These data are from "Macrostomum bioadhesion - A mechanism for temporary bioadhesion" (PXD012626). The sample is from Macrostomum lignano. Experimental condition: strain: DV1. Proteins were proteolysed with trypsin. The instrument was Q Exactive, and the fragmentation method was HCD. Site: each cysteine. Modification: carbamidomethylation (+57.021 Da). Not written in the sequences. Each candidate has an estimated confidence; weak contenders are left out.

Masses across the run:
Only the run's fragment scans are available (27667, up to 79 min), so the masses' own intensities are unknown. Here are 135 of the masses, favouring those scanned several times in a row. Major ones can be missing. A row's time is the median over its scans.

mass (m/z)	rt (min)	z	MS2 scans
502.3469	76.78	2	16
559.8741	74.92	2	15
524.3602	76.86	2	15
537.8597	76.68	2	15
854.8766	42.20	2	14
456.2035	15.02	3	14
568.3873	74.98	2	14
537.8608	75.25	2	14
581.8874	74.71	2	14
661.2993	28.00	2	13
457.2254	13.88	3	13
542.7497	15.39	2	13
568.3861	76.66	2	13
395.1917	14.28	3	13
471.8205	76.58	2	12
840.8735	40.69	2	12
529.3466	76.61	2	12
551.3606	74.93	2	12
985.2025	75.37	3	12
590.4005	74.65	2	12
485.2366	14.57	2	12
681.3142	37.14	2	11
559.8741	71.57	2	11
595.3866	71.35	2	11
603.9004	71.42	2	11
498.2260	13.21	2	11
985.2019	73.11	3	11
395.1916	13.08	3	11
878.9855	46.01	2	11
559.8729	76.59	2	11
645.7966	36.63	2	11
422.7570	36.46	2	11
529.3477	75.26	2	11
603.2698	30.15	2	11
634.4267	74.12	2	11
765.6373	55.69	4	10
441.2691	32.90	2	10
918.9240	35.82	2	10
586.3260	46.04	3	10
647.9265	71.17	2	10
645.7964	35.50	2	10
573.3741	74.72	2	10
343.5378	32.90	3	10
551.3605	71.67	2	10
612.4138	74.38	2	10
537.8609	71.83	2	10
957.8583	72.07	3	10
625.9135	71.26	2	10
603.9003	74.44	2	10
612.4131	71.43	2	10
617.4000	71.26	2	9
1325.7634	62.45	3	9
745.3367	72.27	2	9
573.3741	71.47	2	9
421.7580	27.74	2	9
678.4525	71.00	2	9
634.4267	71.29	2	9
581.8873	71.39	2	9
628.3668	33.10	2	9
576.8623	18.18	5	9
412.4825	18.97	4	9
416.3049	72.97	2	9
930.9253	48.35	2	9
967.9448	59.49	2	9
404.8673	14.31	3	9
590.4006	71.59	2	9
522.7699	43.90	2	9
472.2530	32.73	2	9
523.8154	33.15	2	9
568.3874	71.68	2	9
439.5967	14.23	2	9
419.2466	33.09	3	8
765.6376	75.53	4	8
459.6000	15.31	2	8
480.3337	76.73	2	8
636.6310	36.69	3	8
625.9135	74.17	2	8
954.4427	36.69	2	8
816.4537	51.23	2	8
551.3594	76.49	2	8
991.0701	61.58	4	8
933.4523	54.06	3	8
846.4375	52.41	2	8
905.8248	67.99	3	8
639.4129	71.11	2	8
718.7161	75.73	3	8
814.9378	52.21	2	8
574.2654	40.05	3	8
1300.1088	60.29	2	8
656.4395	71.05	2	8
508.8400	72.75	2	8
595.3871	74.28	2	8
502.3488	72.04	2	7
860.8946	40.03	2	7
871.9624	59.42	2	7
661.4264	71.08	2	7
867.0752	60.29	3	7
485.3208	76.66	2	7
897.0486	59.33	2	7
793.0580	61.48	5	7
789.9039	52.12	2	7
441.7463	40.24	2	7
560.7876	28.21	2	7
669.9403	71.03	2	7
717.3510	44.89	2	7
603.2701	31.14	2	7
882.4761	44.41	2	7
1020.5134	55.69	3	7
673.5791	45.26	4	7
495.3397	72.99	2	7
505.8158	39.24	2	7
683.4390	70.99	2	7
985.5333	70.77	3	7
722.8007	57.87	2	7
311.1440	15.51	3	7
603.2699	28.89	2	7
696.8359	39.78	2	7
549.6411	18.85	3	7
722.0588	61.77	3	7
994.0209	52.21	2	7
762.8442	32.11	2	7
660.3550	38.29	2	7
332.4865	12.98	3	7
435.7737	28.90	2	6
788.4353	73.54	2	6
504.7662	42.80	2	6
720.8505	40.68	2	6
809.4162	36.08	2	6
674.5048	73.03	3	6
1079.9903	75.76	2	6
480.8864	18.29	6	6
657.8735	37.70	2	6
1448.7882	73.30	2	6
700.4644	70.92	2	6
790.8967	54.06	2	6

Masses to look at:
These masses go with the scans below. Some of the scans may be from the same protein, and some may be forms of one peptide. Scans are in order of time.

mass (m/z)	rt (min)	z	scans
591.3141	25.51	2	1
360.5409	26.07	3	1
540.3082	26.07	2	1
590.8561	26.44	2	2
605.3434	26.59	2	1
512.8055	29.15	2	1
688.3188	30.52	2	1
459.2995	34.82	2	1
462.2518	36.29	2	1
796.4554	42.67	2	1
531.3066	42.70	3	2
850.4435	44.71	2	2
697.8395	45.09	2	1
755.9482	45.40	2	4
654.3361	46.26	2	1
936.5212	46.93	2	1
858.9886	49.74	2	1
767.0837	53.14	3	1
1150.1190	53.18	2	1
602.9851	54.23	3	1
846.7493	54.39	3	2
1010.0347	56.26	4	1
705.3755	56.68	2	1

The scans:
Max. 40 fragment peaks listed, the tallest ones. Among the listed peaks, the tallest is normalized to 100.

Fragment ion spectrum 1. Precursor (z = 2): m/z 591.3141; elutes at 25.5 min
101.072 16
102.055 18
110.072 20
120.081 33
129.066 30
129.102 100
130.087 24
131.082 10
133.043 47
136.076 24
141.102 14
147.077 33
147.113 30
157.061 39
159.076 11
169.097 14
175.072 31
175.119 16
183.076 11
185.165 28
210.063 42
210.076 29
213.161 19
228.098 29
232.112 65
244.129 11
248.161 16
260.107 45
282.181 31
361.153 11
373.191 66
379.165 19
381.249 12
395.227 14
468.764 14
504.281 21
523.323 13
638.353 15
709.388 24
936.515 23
Rank 1: SSAGGLADKFTK 99%
Protein: ACB domain-containing protein (BOX15_Mlig018253g1, A0A267EPD8)
Assignments: 120.081 = immonium F, 129.102 = y1-H2O, 130.087 = y1-NH3, 147.077 = a2, 147.113 = y1, 157.061 = b2-H2O, 175.072 = b2, 228.098 = b3-H2O, 248.161 = y2, 395.227 = y3, 468.764 = y9 2+, 504.281 = y10 2+, 523.323 = y4, 638.353 = y5, 709.388 = y6, 936.515 = y9

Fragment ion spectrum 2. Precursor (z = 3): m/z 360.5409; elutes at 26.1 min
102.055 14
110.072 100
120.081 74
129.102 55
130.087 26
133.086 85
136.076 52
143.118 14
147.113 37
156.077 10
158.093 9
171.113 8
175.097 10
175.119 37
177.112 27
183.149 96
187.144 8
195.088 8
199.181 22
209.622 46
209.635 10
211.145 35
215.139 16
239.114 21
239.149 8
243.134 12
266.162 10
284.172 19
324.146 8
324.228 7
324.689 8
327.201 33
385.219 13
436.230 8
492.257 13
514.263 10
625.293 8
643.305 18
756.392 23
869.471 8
Rank 1: IPIIEETHK 99%
Protein: PPM-type phosphatase domain-containing protein (BOX15_Mlig005523g1, A0A267H0E2)
Assignments: 102.055 = immonium E, 110.072 = immonium H, 129.102 = y1-H2O, 130.087 = y1-NH3, 147.113 = y1, 183.149 = a2, 211.145 = b2, 266.162 = y2-H2O, 284.172 = y2, 324.228 = b3, 385.219 = y3, 514.263 = y4, 625.293 = y5-H2O, 643.305 = y5, 756.392 = y6, 869.471 = y7

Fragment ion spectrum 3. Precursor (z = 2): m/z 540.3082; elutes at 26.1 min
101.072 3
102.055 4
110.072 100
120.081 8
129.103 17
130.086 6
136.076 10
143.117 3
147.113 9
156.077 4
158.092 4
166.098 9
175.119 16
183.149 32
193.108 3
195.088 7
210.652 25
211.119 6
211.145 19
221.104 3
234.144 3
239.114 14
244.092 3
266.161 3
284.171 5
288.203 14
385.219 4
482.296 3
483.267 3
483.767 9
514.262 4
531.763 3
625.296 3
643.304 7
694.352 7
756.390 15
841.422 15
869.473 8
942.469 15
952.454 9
The same neutral mass as scan 2, at another charge and at about the same time. The peaks in common include that scan's b2, y1, y2, y3, y4, y5, y6 and y7.
Rank 1: IPIIEETHK 99%
Protein: PPM-type phosphatase domain-containing protein (BOX15_Mlig005523g1, A0A267H0E2)
Assignments: 102.055 = immonium E, 110.072 = immonium H, 129.103 = y1-H2O, 130.086 = y1-NH3, 147.113 = y1, 183.149 = a2, 211.119 = internal TH-CO, 211.145 = b2, 221.104 = internal TH-H2O, 239.114 = internal TH, 266.161 = y2-H2O, 284.171 = y2, 385.219 = y3, 483.767 = y8 2+, 514.262 = y4, 625.296 = y5-H2O, 643.304 = y5, 756.390 = y6, 869.473 = y7

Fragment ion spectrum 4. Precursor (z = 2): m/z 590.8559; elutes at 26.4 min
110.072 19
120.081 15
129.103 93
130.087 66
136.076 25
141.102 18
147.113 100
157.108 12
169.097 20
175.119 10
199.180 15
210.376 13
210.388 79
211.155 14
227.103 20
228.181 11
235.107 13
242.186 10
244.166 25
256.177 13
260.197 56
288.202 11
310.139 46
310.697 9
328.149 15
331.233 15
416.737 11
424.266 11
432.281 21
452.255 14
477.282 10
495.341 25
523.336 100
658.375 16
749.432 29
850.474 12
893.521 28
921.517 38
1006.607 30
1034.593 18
Rank 1: RVPAVPETALK 99%
Protein: Large ribosomal subunit protein uL30 (BOX15_Mlig011326g1, A0A267DXT0)
Assignments: 129.103 = y1-H2O, 130.087 = y1-NH3, 141.102 = internal PA-CO, 147.113 = y1, 169.097 = internal PA, 227.103 = internal PE, 228.181 = a2, 242.186 = y2-H2O, 256.177 = b2, 260.197 = y2, 310.139 = internal PET-H2O, 310.697 = b6 2+, 328.149 = internal PET, 331.233 = y3, 416.737 = b8-H2O 2+, 424.266 = b4, 432.281 = y4, 452.255 = b9-H2O 2+, 495.341 = a5, 523.336 = b5, 658.375 = y6, 749.432 = b7, 850.474 = b8, 893.521 = a9, 921.517 = b9, 1006.607 = a10, 1034.593 = b10

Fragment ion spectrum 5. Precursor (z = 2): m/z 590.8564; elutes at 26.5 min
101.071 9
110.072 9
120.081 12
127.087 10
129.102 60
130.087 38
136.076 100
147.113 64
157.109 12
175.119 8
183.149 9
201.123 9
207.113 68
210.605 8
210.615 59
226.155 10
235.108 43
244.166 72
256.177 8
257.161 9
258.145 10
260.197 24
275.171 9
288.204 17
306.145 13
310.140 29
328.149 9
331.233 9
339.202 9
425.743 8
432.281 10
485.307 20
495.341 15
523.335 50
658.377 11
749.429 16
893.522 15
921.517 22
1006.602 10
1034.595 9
Same precursor as scan 4 and at about the same time. Recurring here: scan 4's b7, b9, b10, y1, y2, y3, y4 and y6.
Rank 1: RVPAVPETALK 99%
Protein: Large ribosomal subunit protein uL30 (BOX15_Mlig011326g1, A0A267DXT0)
Assignments: 129.102 = y1-H2O, 130.087 = y1-NH3, 147.113 = y1, 256.177 = b2, 260.197 = y2, 310.140 = internal PET-H2O, 328.149 = internal PET, 331.233 = y3, 425.743 = b8 2+, 432.281 = y4, 495.341 = a5, 523.335 = b5, 658.377 = y6, 749.429 = b7, 893.522 = a9, 921.517 = b9, 1006.602 = y10-H2O, 1034.595 = b10

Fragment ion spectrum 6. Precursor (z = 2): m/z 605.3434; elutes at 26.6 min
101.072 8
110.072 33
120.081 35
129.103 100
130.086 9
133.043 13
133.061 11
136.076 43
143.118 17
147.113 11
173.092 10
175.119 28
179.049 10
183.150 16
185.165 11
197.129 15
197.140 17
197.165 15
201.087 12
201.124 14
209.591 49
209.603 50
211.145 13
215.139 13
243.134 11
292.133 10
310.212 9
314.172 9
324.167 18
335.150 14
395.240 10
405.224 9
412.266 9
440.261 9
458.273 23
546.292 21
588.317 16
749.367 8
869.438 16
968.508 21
Rank 1: KIVSITETYR 75% or another sequence or form 25%
Protein: SCP domain-containing protein (A0A1I8FZP5), if the peptide is right
Assignments: 136.076 = immonium Y, 175.119 = y1, 869.438 = y7, 968.508 = y8

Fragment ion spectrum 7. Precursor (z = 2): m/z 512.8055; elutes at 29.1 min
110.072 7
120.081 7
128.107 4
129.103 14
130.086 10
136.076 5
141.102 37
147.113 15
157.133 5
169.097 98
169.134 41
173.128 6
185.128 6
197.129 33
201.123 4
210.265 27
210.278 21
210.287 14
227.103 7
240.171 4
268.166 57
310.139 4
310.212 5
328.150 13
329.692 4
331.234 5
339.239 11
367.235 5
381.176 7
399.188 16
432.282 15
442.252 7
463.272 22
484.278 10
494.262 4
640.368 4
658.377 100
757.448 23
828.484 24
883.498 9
Relative to scan 4, the neutral mass is about 156.10 Da lighter. Recurring here: scan 4's y1, y3, y4 and y6. Shifted by that mass: scan 4's b4 to 268.166 (b3 here), b5 to 367.235 (b4 here).
Rank 1: VPAVPETALK 99%
Protein: Large ribosomal subunit protein uL30 (BOX15_Mlig011326g1, A0A267DXT0)
Assignments: 129.103 = y1-H2O, 130.086 = y1-NH3, 141.102 = internal PA-CO, 147.113 = y1, 157.133 = internal AL-CO, 169.097 = internal PA, 169.134 = a2, 185.128 = internal AL, 197.129 = b2, 227.103 = internal PE, 240.171 = a3, 268.166 = b3, 310.139 = internal PET-H2O, 328.150 = internal PET, 329.692 = y6 2+, 331.234 = y3, 339.239 = a4, 367.235 = b4, 399.188 = internal PETA, 432.282 = y4, 463.272 = y9 2+, 494.262 = internal PAVPE, 640.368 = y6-H2O, 658.377 = y6, 757.448 = y7, 828.484 = y8

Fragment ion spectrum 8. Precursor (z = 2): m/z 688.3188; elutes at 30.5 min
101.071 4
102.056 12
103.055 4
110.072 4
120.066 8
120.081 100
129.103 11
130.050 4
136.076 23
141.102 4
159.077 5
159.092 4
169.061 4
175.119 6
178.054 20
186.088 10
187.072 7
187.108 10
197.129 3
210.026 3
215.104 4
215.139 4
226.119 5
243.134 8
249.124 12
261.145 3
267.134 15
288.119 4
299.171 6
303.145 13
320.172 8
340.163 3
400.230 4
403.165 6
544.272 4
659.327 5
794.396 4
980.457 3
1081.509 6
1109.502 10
Rank 1: YRPAGNYTGEFT 80% or another sequence or form 20%
Protein: SCP domain-containing protein (A0A1I8FZP5), if the peptide is right
Assignments: 102.056 = y1-H2O, 120.066 = y1, 120.081 = immonium F, 136.076 = immonium Y, 159.077 = internal TG, 169.061 = internal GE-H2O, 187.072 = internal GE, 226.119 = internal PAG, 249.124 = y2-H2O, 267.134 = y2, 288.119 = internal TGE, 303.145 = b2-NH3, 320.172 = b2, 340.163 = internal PAGN, 659.327 = b6, 980.457 = b9, 1081.509 = a10, 1109.502 = b10

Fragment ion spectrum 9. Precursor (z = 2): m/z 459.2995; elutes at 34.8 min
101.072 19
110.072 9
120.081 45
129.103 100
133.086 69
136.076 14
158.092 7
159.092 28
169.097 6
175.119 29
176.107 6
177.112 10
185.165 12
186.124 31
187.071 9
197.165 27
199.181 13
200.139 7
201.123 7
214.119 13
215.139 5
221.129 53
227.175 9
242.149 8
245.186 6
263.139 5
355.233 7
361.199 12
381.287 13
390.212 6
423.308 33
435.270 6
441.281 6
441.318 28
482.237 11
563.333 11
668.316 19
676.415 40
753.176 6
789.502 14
Rank 1: KILQLFR 99%
Protein: Large ribosomal subunit protein uL30 (BOX15_Mlig011326g1, A0A267DXT0)
Assignments: 101.072 = immonium Q, 120.081 = immonium F, 158.092 = y1-NH3, 175.119 = y1, 355.233 = internal ILQ, 435.270 = y3, 563.333 = y4, 676.415 = y5, 789.502 = y6

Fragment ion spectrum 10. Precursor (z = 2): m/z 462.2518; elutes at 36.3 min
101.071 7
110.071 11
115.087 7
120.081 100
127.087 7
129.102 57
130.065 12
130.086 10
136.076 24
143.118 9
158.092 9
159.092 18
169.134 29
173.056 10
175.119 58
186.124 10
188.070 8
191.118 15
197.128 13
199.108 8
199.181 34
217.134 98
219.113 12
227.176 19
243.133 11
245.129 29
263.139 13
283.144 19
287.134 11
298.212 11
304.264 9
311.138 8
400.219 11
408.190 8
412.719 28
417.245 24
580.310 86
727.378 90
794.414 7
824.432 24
Rank 1: VPFYLER 99%
Protein: acetyl-CoA C-acetyltransferase (BOX15_Mlig034450g2, A0A267FIG1)
Assignments: 120.081 = immonium F, 136.076 = immonium Y, 158.092 = y1-NH3, 169.134 = a2, 175.119 = y1, 197.128 = b2, 217.134 = internal PF-CO, 243.133 = internal LE, 245.129 = internal PF, 283.144 = internal FY-CO, 287.134 = y2-NH3, 311.138 = internal FY, 400.219 = y3-NH3, 408.190 = internal PFY, 412.719 = y6 2+, 417.245 = y3, 580.310 = y4, 727.378 = y5, 824.432 = y6

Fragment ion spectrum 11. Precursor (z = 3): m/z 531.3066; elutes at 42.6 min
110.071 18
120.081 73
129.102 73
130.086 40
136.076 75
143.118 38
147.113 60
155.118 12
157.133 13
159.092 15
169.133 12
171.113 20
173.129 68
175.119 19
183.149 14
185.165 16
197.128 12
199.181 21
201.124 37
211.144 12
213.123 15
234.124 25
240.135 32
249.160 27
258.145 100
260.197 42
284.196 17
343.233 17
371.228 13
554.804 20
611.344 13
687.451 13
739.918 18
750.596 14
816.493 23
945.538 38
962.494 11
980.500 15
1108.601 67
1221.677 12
Rank 1: ISGLIYEETRAVLK 99%
Protein: Histone H4 (A0A1I8JLE2)
Assignments: 129.102 = y1-H2O, 130.086 = y1-NH3, 136.076 = immonium Y, 143.118 = internal GL-CO, 147.113 = y1, 171.113 = internal GL, 173.129 = a2, 201.124 = b2, 240.135 = b3-H2O, 258.145 = b3, 260.197 = y2, 284.196 = internal GLI, 343.233 = a4, 371.228 = b4, 554.804 = y9 2+, 611.344 = y10 2+, 687.451 = y6, 739.918 = y13 2+, 816.493 = y7, 945.538 = y8, 1108.601 = y9, 1221.677 = y10

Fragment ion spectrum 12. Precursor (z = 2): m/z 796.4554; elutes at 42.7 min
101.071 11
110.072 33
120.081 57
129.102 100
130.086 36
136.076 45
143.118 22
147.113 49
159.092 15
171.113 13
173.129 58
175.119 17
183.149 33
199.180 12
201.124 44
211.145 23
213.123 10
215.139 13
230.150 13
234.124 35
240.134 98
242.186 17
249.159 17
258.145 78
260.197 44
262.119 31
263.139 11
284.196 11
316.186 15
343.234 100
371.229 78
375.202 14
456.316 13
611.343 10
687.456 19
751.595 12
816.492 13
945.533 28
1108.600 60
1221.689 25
The same neutral mass as scan 11, in a different charge state and at about the same time. The peaks in common include that scan's y1, y2, y6, y7, y8, y9, y10 and y10 2+.
Rank 1: ISGLIYEETRAVLK 99%
Protein: Histone H4 (A0A1I8JLE2)
Assignments: 129.102 = y1-H2O, 130.086 = y1-NH3, 136.076 = immonium Y, 143.118 = internal GL-CO, 147.113 = y1, 171.113 = internal GL, 173.129 = a2, 201.124 = b2, 230.150 = a3, 240.134 = b3-H2O, 242.186 = y2-H2O, 258.145 = b3, 260.197 = y2, 284.196 = internal GLI, 343.234 = a4, 371.229 = b4, 611.343 = y10 2+, 687.456 = y6, 816.492 = y7, 945.533 = y8, 1108.600 = y9, 1221.689 = y10

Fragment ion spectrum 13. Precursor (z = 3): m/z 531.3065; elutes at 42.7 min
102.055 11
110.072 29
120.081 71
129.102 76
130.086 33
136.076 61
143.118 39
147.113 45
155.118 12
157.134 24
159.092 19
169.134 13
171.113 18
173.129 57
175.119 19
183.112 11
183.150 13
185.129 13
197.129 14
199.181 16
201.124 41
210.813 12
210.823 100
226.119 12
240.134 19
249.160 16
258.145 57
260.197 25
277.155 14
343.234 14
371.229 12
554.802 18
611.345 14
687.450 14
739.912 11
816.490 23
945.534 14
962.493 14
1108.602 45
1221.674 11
The same precursor as scan 11 and at about the same time. Recurring here: scan 11's y6, y7, y8, y9, y9 2+, y10, y10 2+ and y13 2+.
Rank 1: ISGLIYEETRAVLK 99%
Protein: Histone H4 (A0A1I8JLE2)
Assignments: 102.055 = immonium E, 129.102 = y1-H2O, 130.086 = y1-NH3, 136.076 = immonium Y, 143.118 = internal GL-CO, 147.113 = y1, 171.113 = internal GL, 173.129 = a2, 183.112 = b2-H2O, 201.124 = b2, 240.134 = b3-H2O, 249.160 = internal IY-CO, 258.145 = b3, 260.197 = y2, 277.155 = internal IY, 343.234 = a4, 371.229 = b4, 554.802 = y9 2+, 611.345 = y10 2+, 687.450 = y6, 739.912 = y13 2+, 816.490 = y7, 945.534 = y8, 1108.602 = y9, 1221.674 = y10

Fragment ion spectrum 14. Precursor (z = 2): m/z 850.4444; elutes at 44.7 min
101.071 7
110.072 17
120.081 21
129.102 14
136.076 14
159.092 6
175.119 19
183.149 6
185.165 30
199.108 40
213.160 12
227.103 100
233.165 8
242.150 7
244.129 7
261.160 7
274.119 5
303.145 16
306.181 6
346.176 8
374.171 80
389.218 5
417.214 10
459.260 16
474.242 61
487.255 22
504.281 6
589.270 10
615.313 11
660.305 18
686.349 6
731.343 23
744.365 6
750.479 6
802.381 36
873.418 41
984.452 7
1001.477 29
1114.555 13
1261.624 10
Rank 1: VLPEFLQAAAADGNQR 99%
Protein: Alanine dehydrogenase/pyridine nucleotide transhydrogenase N-terminal domain-containing protein (BOX15_Mlig019856g1, A0A267GYK0)
Assignments: 101.071 = immonium Q, 120.081 = immonium F, 175.119 = y1, 185.165 = a2, 199.108 = internal PE-CO, 213.160 = b2, 227.103 = internal PE, 233.165 = internal FL-CO, 242.150 = internal LQ, 261.160 = internal FL, 374.171 = internal PEF, 389.218 = internal FLQ, 474.242 = y4, 487.255 = internal LPEF, 589.270 = y5, 615.313 = internal PEFLQ, 660.305 = y6, 686.349 = internal PEFLQA, 731.343 = y7, 744.365 = y14 2+, 802.381 = y8, 873.418 = y9, 984.452 = y10-NH3, 1001.477 = y10, 1114.555 = y11, 1261.624 = y12

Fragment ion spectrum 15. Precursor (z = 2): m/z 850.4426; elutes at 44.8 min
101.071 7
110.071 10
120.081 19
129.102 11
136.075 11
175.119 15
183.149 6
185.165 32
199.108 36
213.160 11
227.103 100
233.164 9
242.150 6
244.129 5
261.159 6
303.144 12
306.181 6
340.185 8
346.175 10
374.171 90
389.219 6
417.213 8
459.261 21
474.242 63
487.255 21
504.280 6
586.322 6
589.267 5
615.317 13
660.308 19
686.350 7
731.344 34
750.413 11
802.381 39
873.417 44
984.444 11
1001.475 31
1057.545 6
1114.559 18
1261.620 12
The same precursor as scan 14 and at about the same time. The peaks in common include that scan's y5, y6, y7, y8, y9, y10, y11 and y12.
Rank 1: VLPEFLQAAAADGNQR 99%
Protein: Alanine dehydrogenase/pyridine nucleotide transhydrogenase N-terminal domain-containing protein (BOX15_Mlig019856g1, A0A267GYK0)
Assignments: 101.071 = immonium Q, 120.081 = immonium F, 175.119 = y1, 185.165 = a2, 199.108 = internal PE-CO, 213.160 = b2, 227.103 = internal PE, 233.164 = internal FL-CO, 242.150 = internal LQ, 261.159 = internal FL, 340.185 = internal LPE, 374.171 = internal PEF, 389.219 = internal FLQ, 474.242 = y4, 487.255 = internal LPEF, 586.322 = b5, 589.267 = y5, 615.317 = internal PEFLQ, 660.308 = y6, 686.350 = internal PEFLQA, 731.344 = y7, 802.381 = y8, 873.417 = y9, 984.444 = y10-NH3, 1001.475 = y10, 1114.559 = y11, 1261.620 = y12

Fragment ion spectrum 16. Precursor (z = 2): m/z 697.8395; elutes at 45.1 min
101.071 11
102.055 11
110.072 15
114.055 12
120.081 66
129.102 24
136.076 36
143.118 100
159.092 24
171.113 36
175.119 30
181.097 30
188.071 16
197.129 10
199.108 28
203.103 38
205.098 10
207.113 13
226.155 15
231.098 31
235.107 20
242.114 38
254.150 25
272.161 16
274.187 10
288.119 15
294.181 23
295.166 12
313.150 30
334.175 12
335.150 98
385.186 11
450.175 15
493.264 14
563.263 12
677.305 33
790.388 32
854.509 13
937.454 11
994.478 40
Rank 1: GITEGFLNLDCR 99%
Protein: a variant or close relative of PPM-type phosphatase domain-containing protein (BOX15_Mlig005523g1, A0A267H0E2)
Assignments: 102.055 = immonium E, 120.081 = immonium F, 143.118 = a2, 171.113 = b2, 175.119 = y1, 203.103 = internal TE-CO, 205.098 = internal GF, 231.098 = internal TE, 254.150 = b3-H2O, 272.161 = b3, 288.119 = internal TEG, 335.150 = y2, 450.175 = y3, 563.263 = y4, 677.305 = y5, 790.388 = y6, 937.454 = y7, 994.478 = y8

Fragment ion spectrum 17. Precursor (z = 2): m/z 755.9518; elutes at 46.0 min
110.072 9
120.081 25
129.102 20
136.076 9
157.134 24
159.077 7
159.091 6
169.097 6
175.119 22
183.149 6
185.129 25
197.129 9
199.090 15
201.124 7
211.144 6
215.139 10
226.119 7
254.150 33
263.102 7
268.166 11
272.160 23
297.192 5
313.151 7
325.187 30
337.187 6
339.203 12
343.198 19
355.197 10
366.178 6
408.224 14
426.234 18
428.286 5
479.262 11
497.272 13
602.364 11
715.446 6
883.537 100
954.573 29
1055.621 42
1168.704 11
Rank 1: ALSALTAPALGSVAIR 99%
Protein: acetyl-CoA C-acetyltransferase (BOX15_Mlig034450g2, A0A267FIG1)
Assignments: 157.134 = a2, 159.077 = internal SA, 169.097 = internal AP, 175.119 = y1, 185.129 = b2, 197.129 = internal LT-H2O, 201.124 = internal LS, 215.139 = internal LT, 254.150 = b3-H2O, 272.160 = b3, 325.187 = b4-H2O, 339.203 = internal PALG, 343.198 = b4, 426.234 = internal PALGS, 602.364 = y6, 715.446 = y7, 883.537 = y9, 954.573 = y10, 1055.621 = y11, 1168.704 = y12

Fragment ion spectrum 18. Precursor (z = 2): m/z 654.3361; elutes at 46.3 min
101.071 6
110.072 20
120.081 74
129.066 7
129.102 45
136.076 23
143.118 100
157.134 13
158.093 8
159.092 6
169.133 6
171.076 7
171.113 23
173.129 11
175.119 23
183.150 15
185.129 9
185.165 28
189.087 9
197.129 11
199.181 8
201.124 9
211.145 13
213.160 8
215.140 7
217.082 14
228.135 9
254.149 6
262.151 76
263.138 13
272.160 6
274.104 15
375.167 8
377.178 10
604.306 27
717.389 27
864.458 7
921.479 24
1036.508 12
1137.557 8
Rank 1: GITDGFLNLDSR 99%
Protein: PPM-type phosphatase domain-containing protein (BOX15_Mlig005523g1, A0A267H0E2)
Assignments: 120.081 = immonium F, 143.118 = a2, 158.093 = y1-NH3, 171.113 = b2, 175.119 = y1, 189.087 = internal TD-CO, 197.129 = internal IT-H2O, 215.140 = internal IT, 217.082 = internal TD, 228.135 = internal LN, 254.149 = b3-H2O, 262.151 = y2, 272.160 = b3, 274.104 = internal TDG, 377.178 = y3, 604.306 = y5, 717.389 = y6, 864.458 = y7, 921.479 = y8, 1036.508 = y9, 1137.557 = y10

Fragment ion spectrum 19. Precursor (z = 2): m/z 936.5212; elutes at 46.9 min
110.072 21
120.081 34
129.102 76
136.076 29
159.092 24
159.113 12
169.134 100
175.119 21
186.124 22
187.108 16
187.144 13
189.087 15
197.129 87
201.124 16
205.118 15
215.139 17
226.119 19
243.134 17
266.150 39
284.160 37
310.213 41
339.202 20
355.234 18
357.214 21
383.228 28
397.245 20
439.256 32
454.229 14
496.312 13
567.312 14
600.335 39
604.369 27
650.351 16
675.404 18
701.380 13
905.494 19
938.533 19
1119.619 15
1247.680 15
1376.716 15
Rank 1: VSPVLEGATITEAGKLTSV 99%
Protein: Alanine dehydrogenase/pyridine nucleotide transhydrogenase N-terminal domain-containing protein (BOX15_Mlig019856g1, A0A267GYK0)
Assignments: 159.113 = a2, 187.108 = b2, 205.118 = y2, 266.150 = b3-H2O, 284.160 = b3, 310.213 = internal PVL, 355.234 = a4, 383.228 = b4, 397.245 = internal SPVL, 439.256 = internal PVLE, 496.312 = b5, 567.312 = internal PVLEGA, 604.369 = y6, 675.404 = y7, 905.494 = y9, 1119.619 = y11, 1247.680 = y13, 1376.716 = y14

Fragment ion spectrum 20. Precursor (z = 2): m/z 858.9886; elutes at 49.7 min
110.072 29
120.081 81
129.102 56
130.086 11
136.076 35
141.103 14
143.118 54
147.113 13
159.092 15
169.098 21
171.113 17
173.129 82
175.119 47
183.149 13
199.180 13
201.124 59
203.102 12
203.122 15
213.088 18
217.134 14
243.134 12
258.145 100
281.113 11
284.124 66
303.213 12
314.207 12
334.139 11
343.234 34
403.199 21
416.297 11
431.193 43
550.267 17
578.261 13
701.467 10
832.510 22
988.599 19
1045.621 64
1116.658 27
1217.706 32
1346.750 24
Rank 1: no reliable match

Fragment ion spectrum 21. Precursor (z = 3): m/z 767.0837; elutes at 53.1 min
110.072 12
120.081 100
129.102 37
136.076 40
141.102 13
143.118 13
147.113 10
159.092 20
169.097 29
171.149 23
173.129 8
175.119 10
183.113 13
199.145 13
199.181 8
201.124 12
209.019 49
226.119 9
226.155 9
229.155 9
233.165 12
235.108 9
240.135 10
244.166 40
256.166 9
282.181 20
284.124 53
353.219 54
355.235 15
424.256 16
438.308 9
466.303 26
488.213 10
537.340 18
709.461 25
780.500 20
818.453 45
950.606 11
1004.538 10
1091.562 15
Rank 1: VVGYADAATAPADFGIAPALAIPK 90%
Protein: acetyl-CoA C-acetyltransferase (BOX15_Mlig034450g2, A0A267FIG1)
Assignments: 120.081 = immonium F, 129.102 = y1-H2O, 136.076 = immonium Y, 147.113 = y1, 171.149 = a2, 199.145 = b2, 226.155 = y2-H2O, 240.135 = internal APA, 244.166 = y2, 256.166 = b3, 282.181 = internal IAP, 284.124 = internal PAD, 353.219 = internal IAPA, 355.235 = y7 2+, 466.303 = internal PALAI, 488.213 = internal PADFG, 709.461 = y7, 780.500 = y8, 950.606 = y10

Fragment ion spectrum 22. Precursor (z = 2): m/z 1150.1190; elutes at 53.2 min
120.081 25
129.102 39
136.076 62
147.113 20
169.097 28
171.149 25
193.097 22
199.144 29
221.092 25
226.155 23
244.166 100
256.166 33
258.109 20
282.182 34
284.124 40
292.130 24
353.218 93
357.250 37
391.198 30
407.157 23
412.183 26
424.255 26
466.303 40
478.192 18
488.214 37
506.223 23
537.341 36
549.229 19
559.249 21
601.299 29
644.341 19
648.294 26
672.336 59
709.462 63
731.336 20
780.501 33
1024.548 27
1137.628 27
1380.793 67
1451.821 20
Same neutral mass as scan 21, at another charge and at about the same time. Recurring here: that scan's b2, b3, y1, y2, y7 and y8.
Rank 1: VVGYADAATAPADFGIAPALAIPK 90%
Protein: acetyl-CoA C-acetyltransferase (BOX15_Mlig034450g2, A0A267FIG1)
Assignments: 120.081 = immonium F, 129.102 = y1-H2O, 136.076 = immonium Y, 147.113 = y1, 171.149 = a2, 199.144 = b2, 226.155 = y2-H2O, 244.166 = y2, 256.166 = b3, 258.109 = internal ADA, 282.182 = internal IAP, 284.124 = internal PAD, 292.130 = internal GYA, 353.218 = internal IAPA, 357.250 = y3, 391.198 = internal VGYA, 407.157 = internal GYAD, 466.303 = internal PALAI, 488.214 = internal PADFG, 601.299 = internal PADFGI, 709.462 = y7, 780.501 = y8, 1380.793 = y14, 1451.821 = y15

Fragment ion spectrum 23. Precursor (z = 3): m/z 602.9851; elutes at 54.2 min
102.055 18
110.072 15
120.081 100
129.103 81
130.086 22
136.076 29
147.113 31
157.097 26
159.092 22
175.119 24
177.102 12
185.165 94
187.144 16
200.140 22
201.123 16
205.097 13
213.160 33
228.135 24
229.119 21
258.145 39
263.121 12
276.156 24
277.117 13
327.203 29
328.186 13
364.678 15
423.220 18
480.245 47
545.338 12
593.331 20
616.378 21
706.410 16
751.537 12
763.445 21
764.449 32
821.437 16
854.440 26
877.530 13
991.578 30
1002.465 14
Rank 1: VGTGCREILDLLGFEK 99%
Protein: Alanine dehydrogenase/pyridine nucleotide transhydrogenase N-terminal domain-containing protein (BOX15_Mlig019856g1, A0A267GYK0)
Assignments: 102.055 = immonium E, 120.081 = immonium F, 129.103 = a2, 130.086 = y1-NH3, 147.113 = y1, 157.097 = b2, 177.102 = internal GF-CO, 201.123 = internal LD-CO, 205.097 = internal GF, 229.119 = internal LD, 258.145 = b3, 276.156 = y2, 277.117 = internal FE, 423.220 = y3, 480.245 = y4, 593.331 = y5, 706.410 = y6, 821.437 = y7, 854.440 = y15 2+
Looks chimeric with: VLNLFAVTGIR/2 at m/z 601.87, with 175.119 = y1, 213.160 = b2, 327.203 = b3, 545.338 = y5, 616.378 = y6, 763.445 = y7

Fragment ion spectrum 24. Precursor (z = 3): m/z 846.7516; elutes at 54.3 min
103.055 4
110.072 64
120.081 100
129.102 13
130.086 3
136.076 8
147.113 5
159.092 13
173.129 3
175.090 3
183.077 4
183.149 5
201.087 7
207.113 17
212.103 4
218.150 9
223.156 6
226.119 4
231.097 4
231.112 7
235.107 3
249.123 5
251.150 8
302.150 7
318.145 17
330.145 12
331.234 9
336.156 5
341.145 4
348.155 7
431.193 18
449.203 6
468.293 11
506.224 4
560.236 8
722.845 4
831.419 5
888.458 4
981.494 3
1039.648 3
Rank 1: (ac)-ASFTEWLNSGSYSRDDLVHIAK 90%
Protein: 14_3_3 domain-containing protein (A0A1I8HKB3)
Assignments: 110.072 = immonium H, 120.081 = immonium F, 129.102 = y1-H2O, 130.086 = y1-NH3, 136.076 = immonium Y, 147.113 = y1, 159.092 = immonium W, 183.077 = b2-H2O, 201.087 = b2, 207.113 = internal SF-CO, 218.150 = y2, 223.156 = internal HI-CO, 231.097 = internal TE, 231.112 = internal FT-H2O, 235.107 = internal SF, 249.123 = internal FT, 251.150 = internal HI, 318.145 = internal SFT-H2O, 330.145 = b3-H2O, 331.234 = y3, 336.156 = internal SFT, 348.155 = b3, 431.193 = b4-H2O, 449.203 = b4, 468.293 = y4, 560.236 = b5-H2O, 831.419 = y15 2+

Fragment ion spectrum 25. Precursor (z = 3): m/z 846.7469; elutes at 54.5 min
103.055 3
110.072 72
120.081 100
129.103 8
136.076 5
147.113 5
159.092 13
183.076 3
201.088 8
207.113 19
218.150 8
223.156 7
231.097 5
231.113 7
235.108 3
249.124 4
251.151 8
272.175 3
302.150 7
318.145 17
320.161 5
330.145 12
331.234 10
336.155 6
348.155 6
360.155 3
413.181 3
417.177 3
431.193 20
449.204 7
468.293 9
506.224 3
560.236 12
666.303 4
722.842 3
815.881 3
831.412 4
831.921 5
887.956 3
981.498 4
The same precursor as scan 24 and at about the same time. Shared peaks include that scan's b2, b3, b4, y1, y2, y3, y4 and y15 2+.
Rank 1: (ac)-ASFTEWLNSGSYSRDDLVHIAK 90%
Protein: 14_3_3 domain-containing protein (A0A1I8HKB3)
Assignments: 110.072 = immonium H, 120.081 = immonium F, 129.103 = y1-H2O, 136.076 = immonium Y, 147.113 = y1, 159.092 = immonium W, 183.076 = b2-H2O, 201.088 = b2, 207.113 = internal SF-CO, 218.150 = y2, 223.156 = internal HI-CO, 231.097 = internal TE, 231.113 = internal FT-H2O, 235.108 = internal SF, 249.124 = internal FT, 251.151 = internal HI, 318.145 = internal SFT-H2O, 320.161 = a3, 330.145 = b3-H2O, 331.234 = y3, 336.155 = internal SFT, 348.155 = b3, 417.177 = internal TEW, 431.193 = b4-H2O, 449.204 = b4, 468.293 = y4, 560.236 = b5-H2O, 831.412 = y15 2+, 831.921 = y15 2+ M+1, 887.956 = y16 2+

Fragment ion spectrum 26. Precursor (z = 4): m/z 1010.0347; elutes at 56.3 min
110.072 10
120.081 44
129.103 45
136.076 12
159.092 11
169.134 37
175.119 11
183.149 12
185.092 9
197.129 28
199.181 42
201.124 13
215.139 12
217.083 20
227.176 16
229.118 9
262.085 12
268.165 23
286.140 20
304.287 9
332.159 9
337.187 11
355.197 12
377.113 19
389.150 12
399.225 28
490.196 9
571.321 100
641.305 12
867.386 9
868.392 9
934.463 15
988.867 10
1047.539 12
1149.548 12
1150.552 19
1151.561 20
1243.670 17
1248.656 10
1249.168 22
Rank 1: LIGDITCDIAPVASLPCTVRPTVVKDPVLTFDPELGR as its M+2 isotope 60% or another sequence or form 40%
Protein: Alanine dehydrogenase/pyridine nucleotide transhydrogenase N-terminal domain-containing protein (BOX15_Mlig019856g1, A0A267GYK0), if the peptide is right
Assignments: 120.081 = immonium F, 169.134 = internal PV-CO, 175.119 = y1, 197.129 = internal PV, 199.181 = a2, 201.124 = internal SL, 215.139 = internal IT, 227.176 = b2, 229.118 = internal DI, 262.085 = internal TC, 268.165 = internal APV, 286.140 = internal IGD, 355.197 = internal PVAS, 377.113 = internal TCD, 389.150 = internal CDI, 399.225 = b4, 490.196 = internal DITC, 571.321 = y5, 934.463 = y8, 1047.539 = y9, 1243.670 = y11

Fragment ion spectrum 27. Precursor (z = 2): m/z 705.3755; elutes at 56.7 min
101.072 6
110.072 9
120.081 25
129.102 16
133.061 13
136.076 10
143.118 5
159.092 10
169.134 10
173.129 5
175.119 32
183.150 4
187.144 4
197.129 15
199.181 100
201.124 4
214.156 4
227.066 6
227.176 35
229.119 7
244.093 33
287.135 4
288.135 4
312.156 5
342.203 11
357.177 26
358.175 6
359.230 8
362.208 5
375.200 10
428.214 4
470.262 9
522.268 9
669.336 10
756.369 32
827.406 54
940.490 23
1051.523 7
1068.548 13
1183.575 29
Rank 1: LIDQLASFFAER 99%
Protein: Uncharacterized protein (BOX15_Mlig003897g1, A0A267H531)
Assignments: 101.072 = immonium Q, 120.081 = immonium F, 175.119 = y1, 199.181 = a2, 201.124 = internal ID-CO, 227.176 = b2, 229.119 = internal ID, 244.093 = internal DQ, 287.135 = y2-NH3, 342.203 = b3, 357.177 = internal IDQ, 358.175 = y3-NH3, 375.200 = y3, 428.214 = internal DQLA, 470.262 = b4, 522.268 = y4, 669.336 = y5, 756.369 = y6, 827.406 = y7, 940.490 = y8, 1051.523 = y9-NH3, 1068.548 = y9, 1183.575 = y10

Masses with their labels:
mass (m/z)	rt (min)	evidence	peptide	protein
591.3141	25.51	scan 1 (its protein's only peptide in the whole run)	SSAGGLADKFTK	ACB domain-containing protein (A0A267EPD8) (rests on one peptide)
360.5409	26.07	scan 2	IPIIEETHK	PPM-type phosphatase domain-containing protein (A0A267H0E2)
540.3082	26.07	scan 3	IPIIEETHK	PPM-type phosphatase domain-containing protein (A0A267H0E2)
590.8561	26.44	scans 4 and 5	RVPAVPETALK	Large ribosomal subunit protein uL30 (A0A267DXT0)
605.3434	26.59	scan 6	KIVSITETYR (uncertain)	SCP domain-containing protein (A0A1I8FZP5), if the peptide is right
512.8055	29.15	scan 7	VPAVPETALK	Large ribosomal subunit protein uL30 (A0A267DXT0)
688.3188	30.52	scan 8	YRPAGNYTGEFT (uncertain)	SCP domain-containing protein (A0A1I8FZP5), if the peptide is right
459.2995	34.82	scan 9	KILQLFR	Large ribosomal subunit protein uL30 (A0A267DXT0)
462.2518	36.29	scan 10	VPFYLER	acetyl-CoA C-acetyltransferase (A0A267FIG1)
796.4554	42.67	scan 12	ISGLIYEETRAVLK	Histone H4 (A0A1I8JLE2)
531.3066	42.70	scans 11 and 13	ISGLIYEETRAVLK	Histone H4 (A0A1I8JLE2)
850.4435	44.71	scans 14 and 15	VLPEFLQAAAADGNQR	Alanine dehydrogenase/pyridine nucleotide transhydrogenase N-terminal domain-containing protein (A0A267GYK0)
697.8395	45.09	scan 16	GITEGFLNLDCR	a variant or close relative of PPM-type phosphatase domain-containing protein (A0A267H0E2)
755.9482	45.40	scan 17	ALSALTAPALGSVAIR	acetyl-CoA C-acetyltransferase (A0A267FIG1)
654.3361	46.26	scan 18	GITDGFLNLDSR	PPM-type phosphatase domain-containing protein (A0A267H0E2)
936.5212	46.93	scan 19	VSPVLEGATITEAGKLTSV	Alanine dehydrogenase/pyridine nucleotide transhydrogenase N-terminal domain-containing protein (A0A267GYK0)
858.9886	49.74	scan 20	no label	-
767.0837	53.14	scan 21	VVGYADAATAPADFGIAPALAIPK	acetyl-CoA C-acetyltransferase (A0A267FIG1)
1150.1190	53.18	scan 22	VVGYADAATAPADFGIAPALAIPK	acetyl-CoA C-acetyltransferase (A0A267FIG1)
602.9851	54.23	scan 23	VGTGCREILDLLGFEK	Alanine dehydrogenase/pyridine nucleotide transhydrogenase N-terminal domain-containing protein (A0A267GYK0)
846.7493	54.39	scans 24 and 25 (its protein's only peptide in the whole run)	(ac)-ASFTEWLNSGSYSRDDLVHIAK	14_3_3 domain-containing protein (A0A1I8HKB3) (rests on one peptide)
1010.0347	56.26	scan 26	LIGDITCDIAPVASLPCTVRPTVVKDPVLTFDPELGR as its M+2 isotope (uncertain)	Alanine dehydrogenase/pyridine nucleotide transhydrogenase N-terminal domain-containing protein (A0A267GYK0), if the peptide is right
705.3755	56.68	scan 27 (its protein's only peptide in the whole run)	LIDQLASFFAER	Uncharacterized protein (A0A267H531) (rests on one peptide)

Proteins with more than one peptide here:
- Scans 2, 3, 16 and 18: 3 peptides of PPM-type phosphatase domain-containing protein (BOX15_Mlig005523g1, A0A267H0E2) or of its close relatives.
- Scans 4, 5, 7 and 9: 3 peptides of Large ribosomal subunit protein uL30 (BOX15_Mlig011326g1, A0A267DXT0). These scans cover residues 12-22 and 109-115 of its 250 residues.
- Scans 10, 17, 21 and 22: 3 peptides of acetyl-CoA C-acetyltransferase (BOX15_Mlig034450g2, A0A267FIG1). These scans cover residues 17-32, 118-124 and 271-294 of its 387 residues.
- Scans 14, 15, 19 and 23: 3 peptides of Alanine dehydrogenase/pyridine nucleotide transhydrogenase N-terminal domain-containing protein (BOX15_Mlig019856g1, A0A267GYK0). These scans cover residues 210-225 and 392-426 of its 439 residues. Scan 26 may belong here too.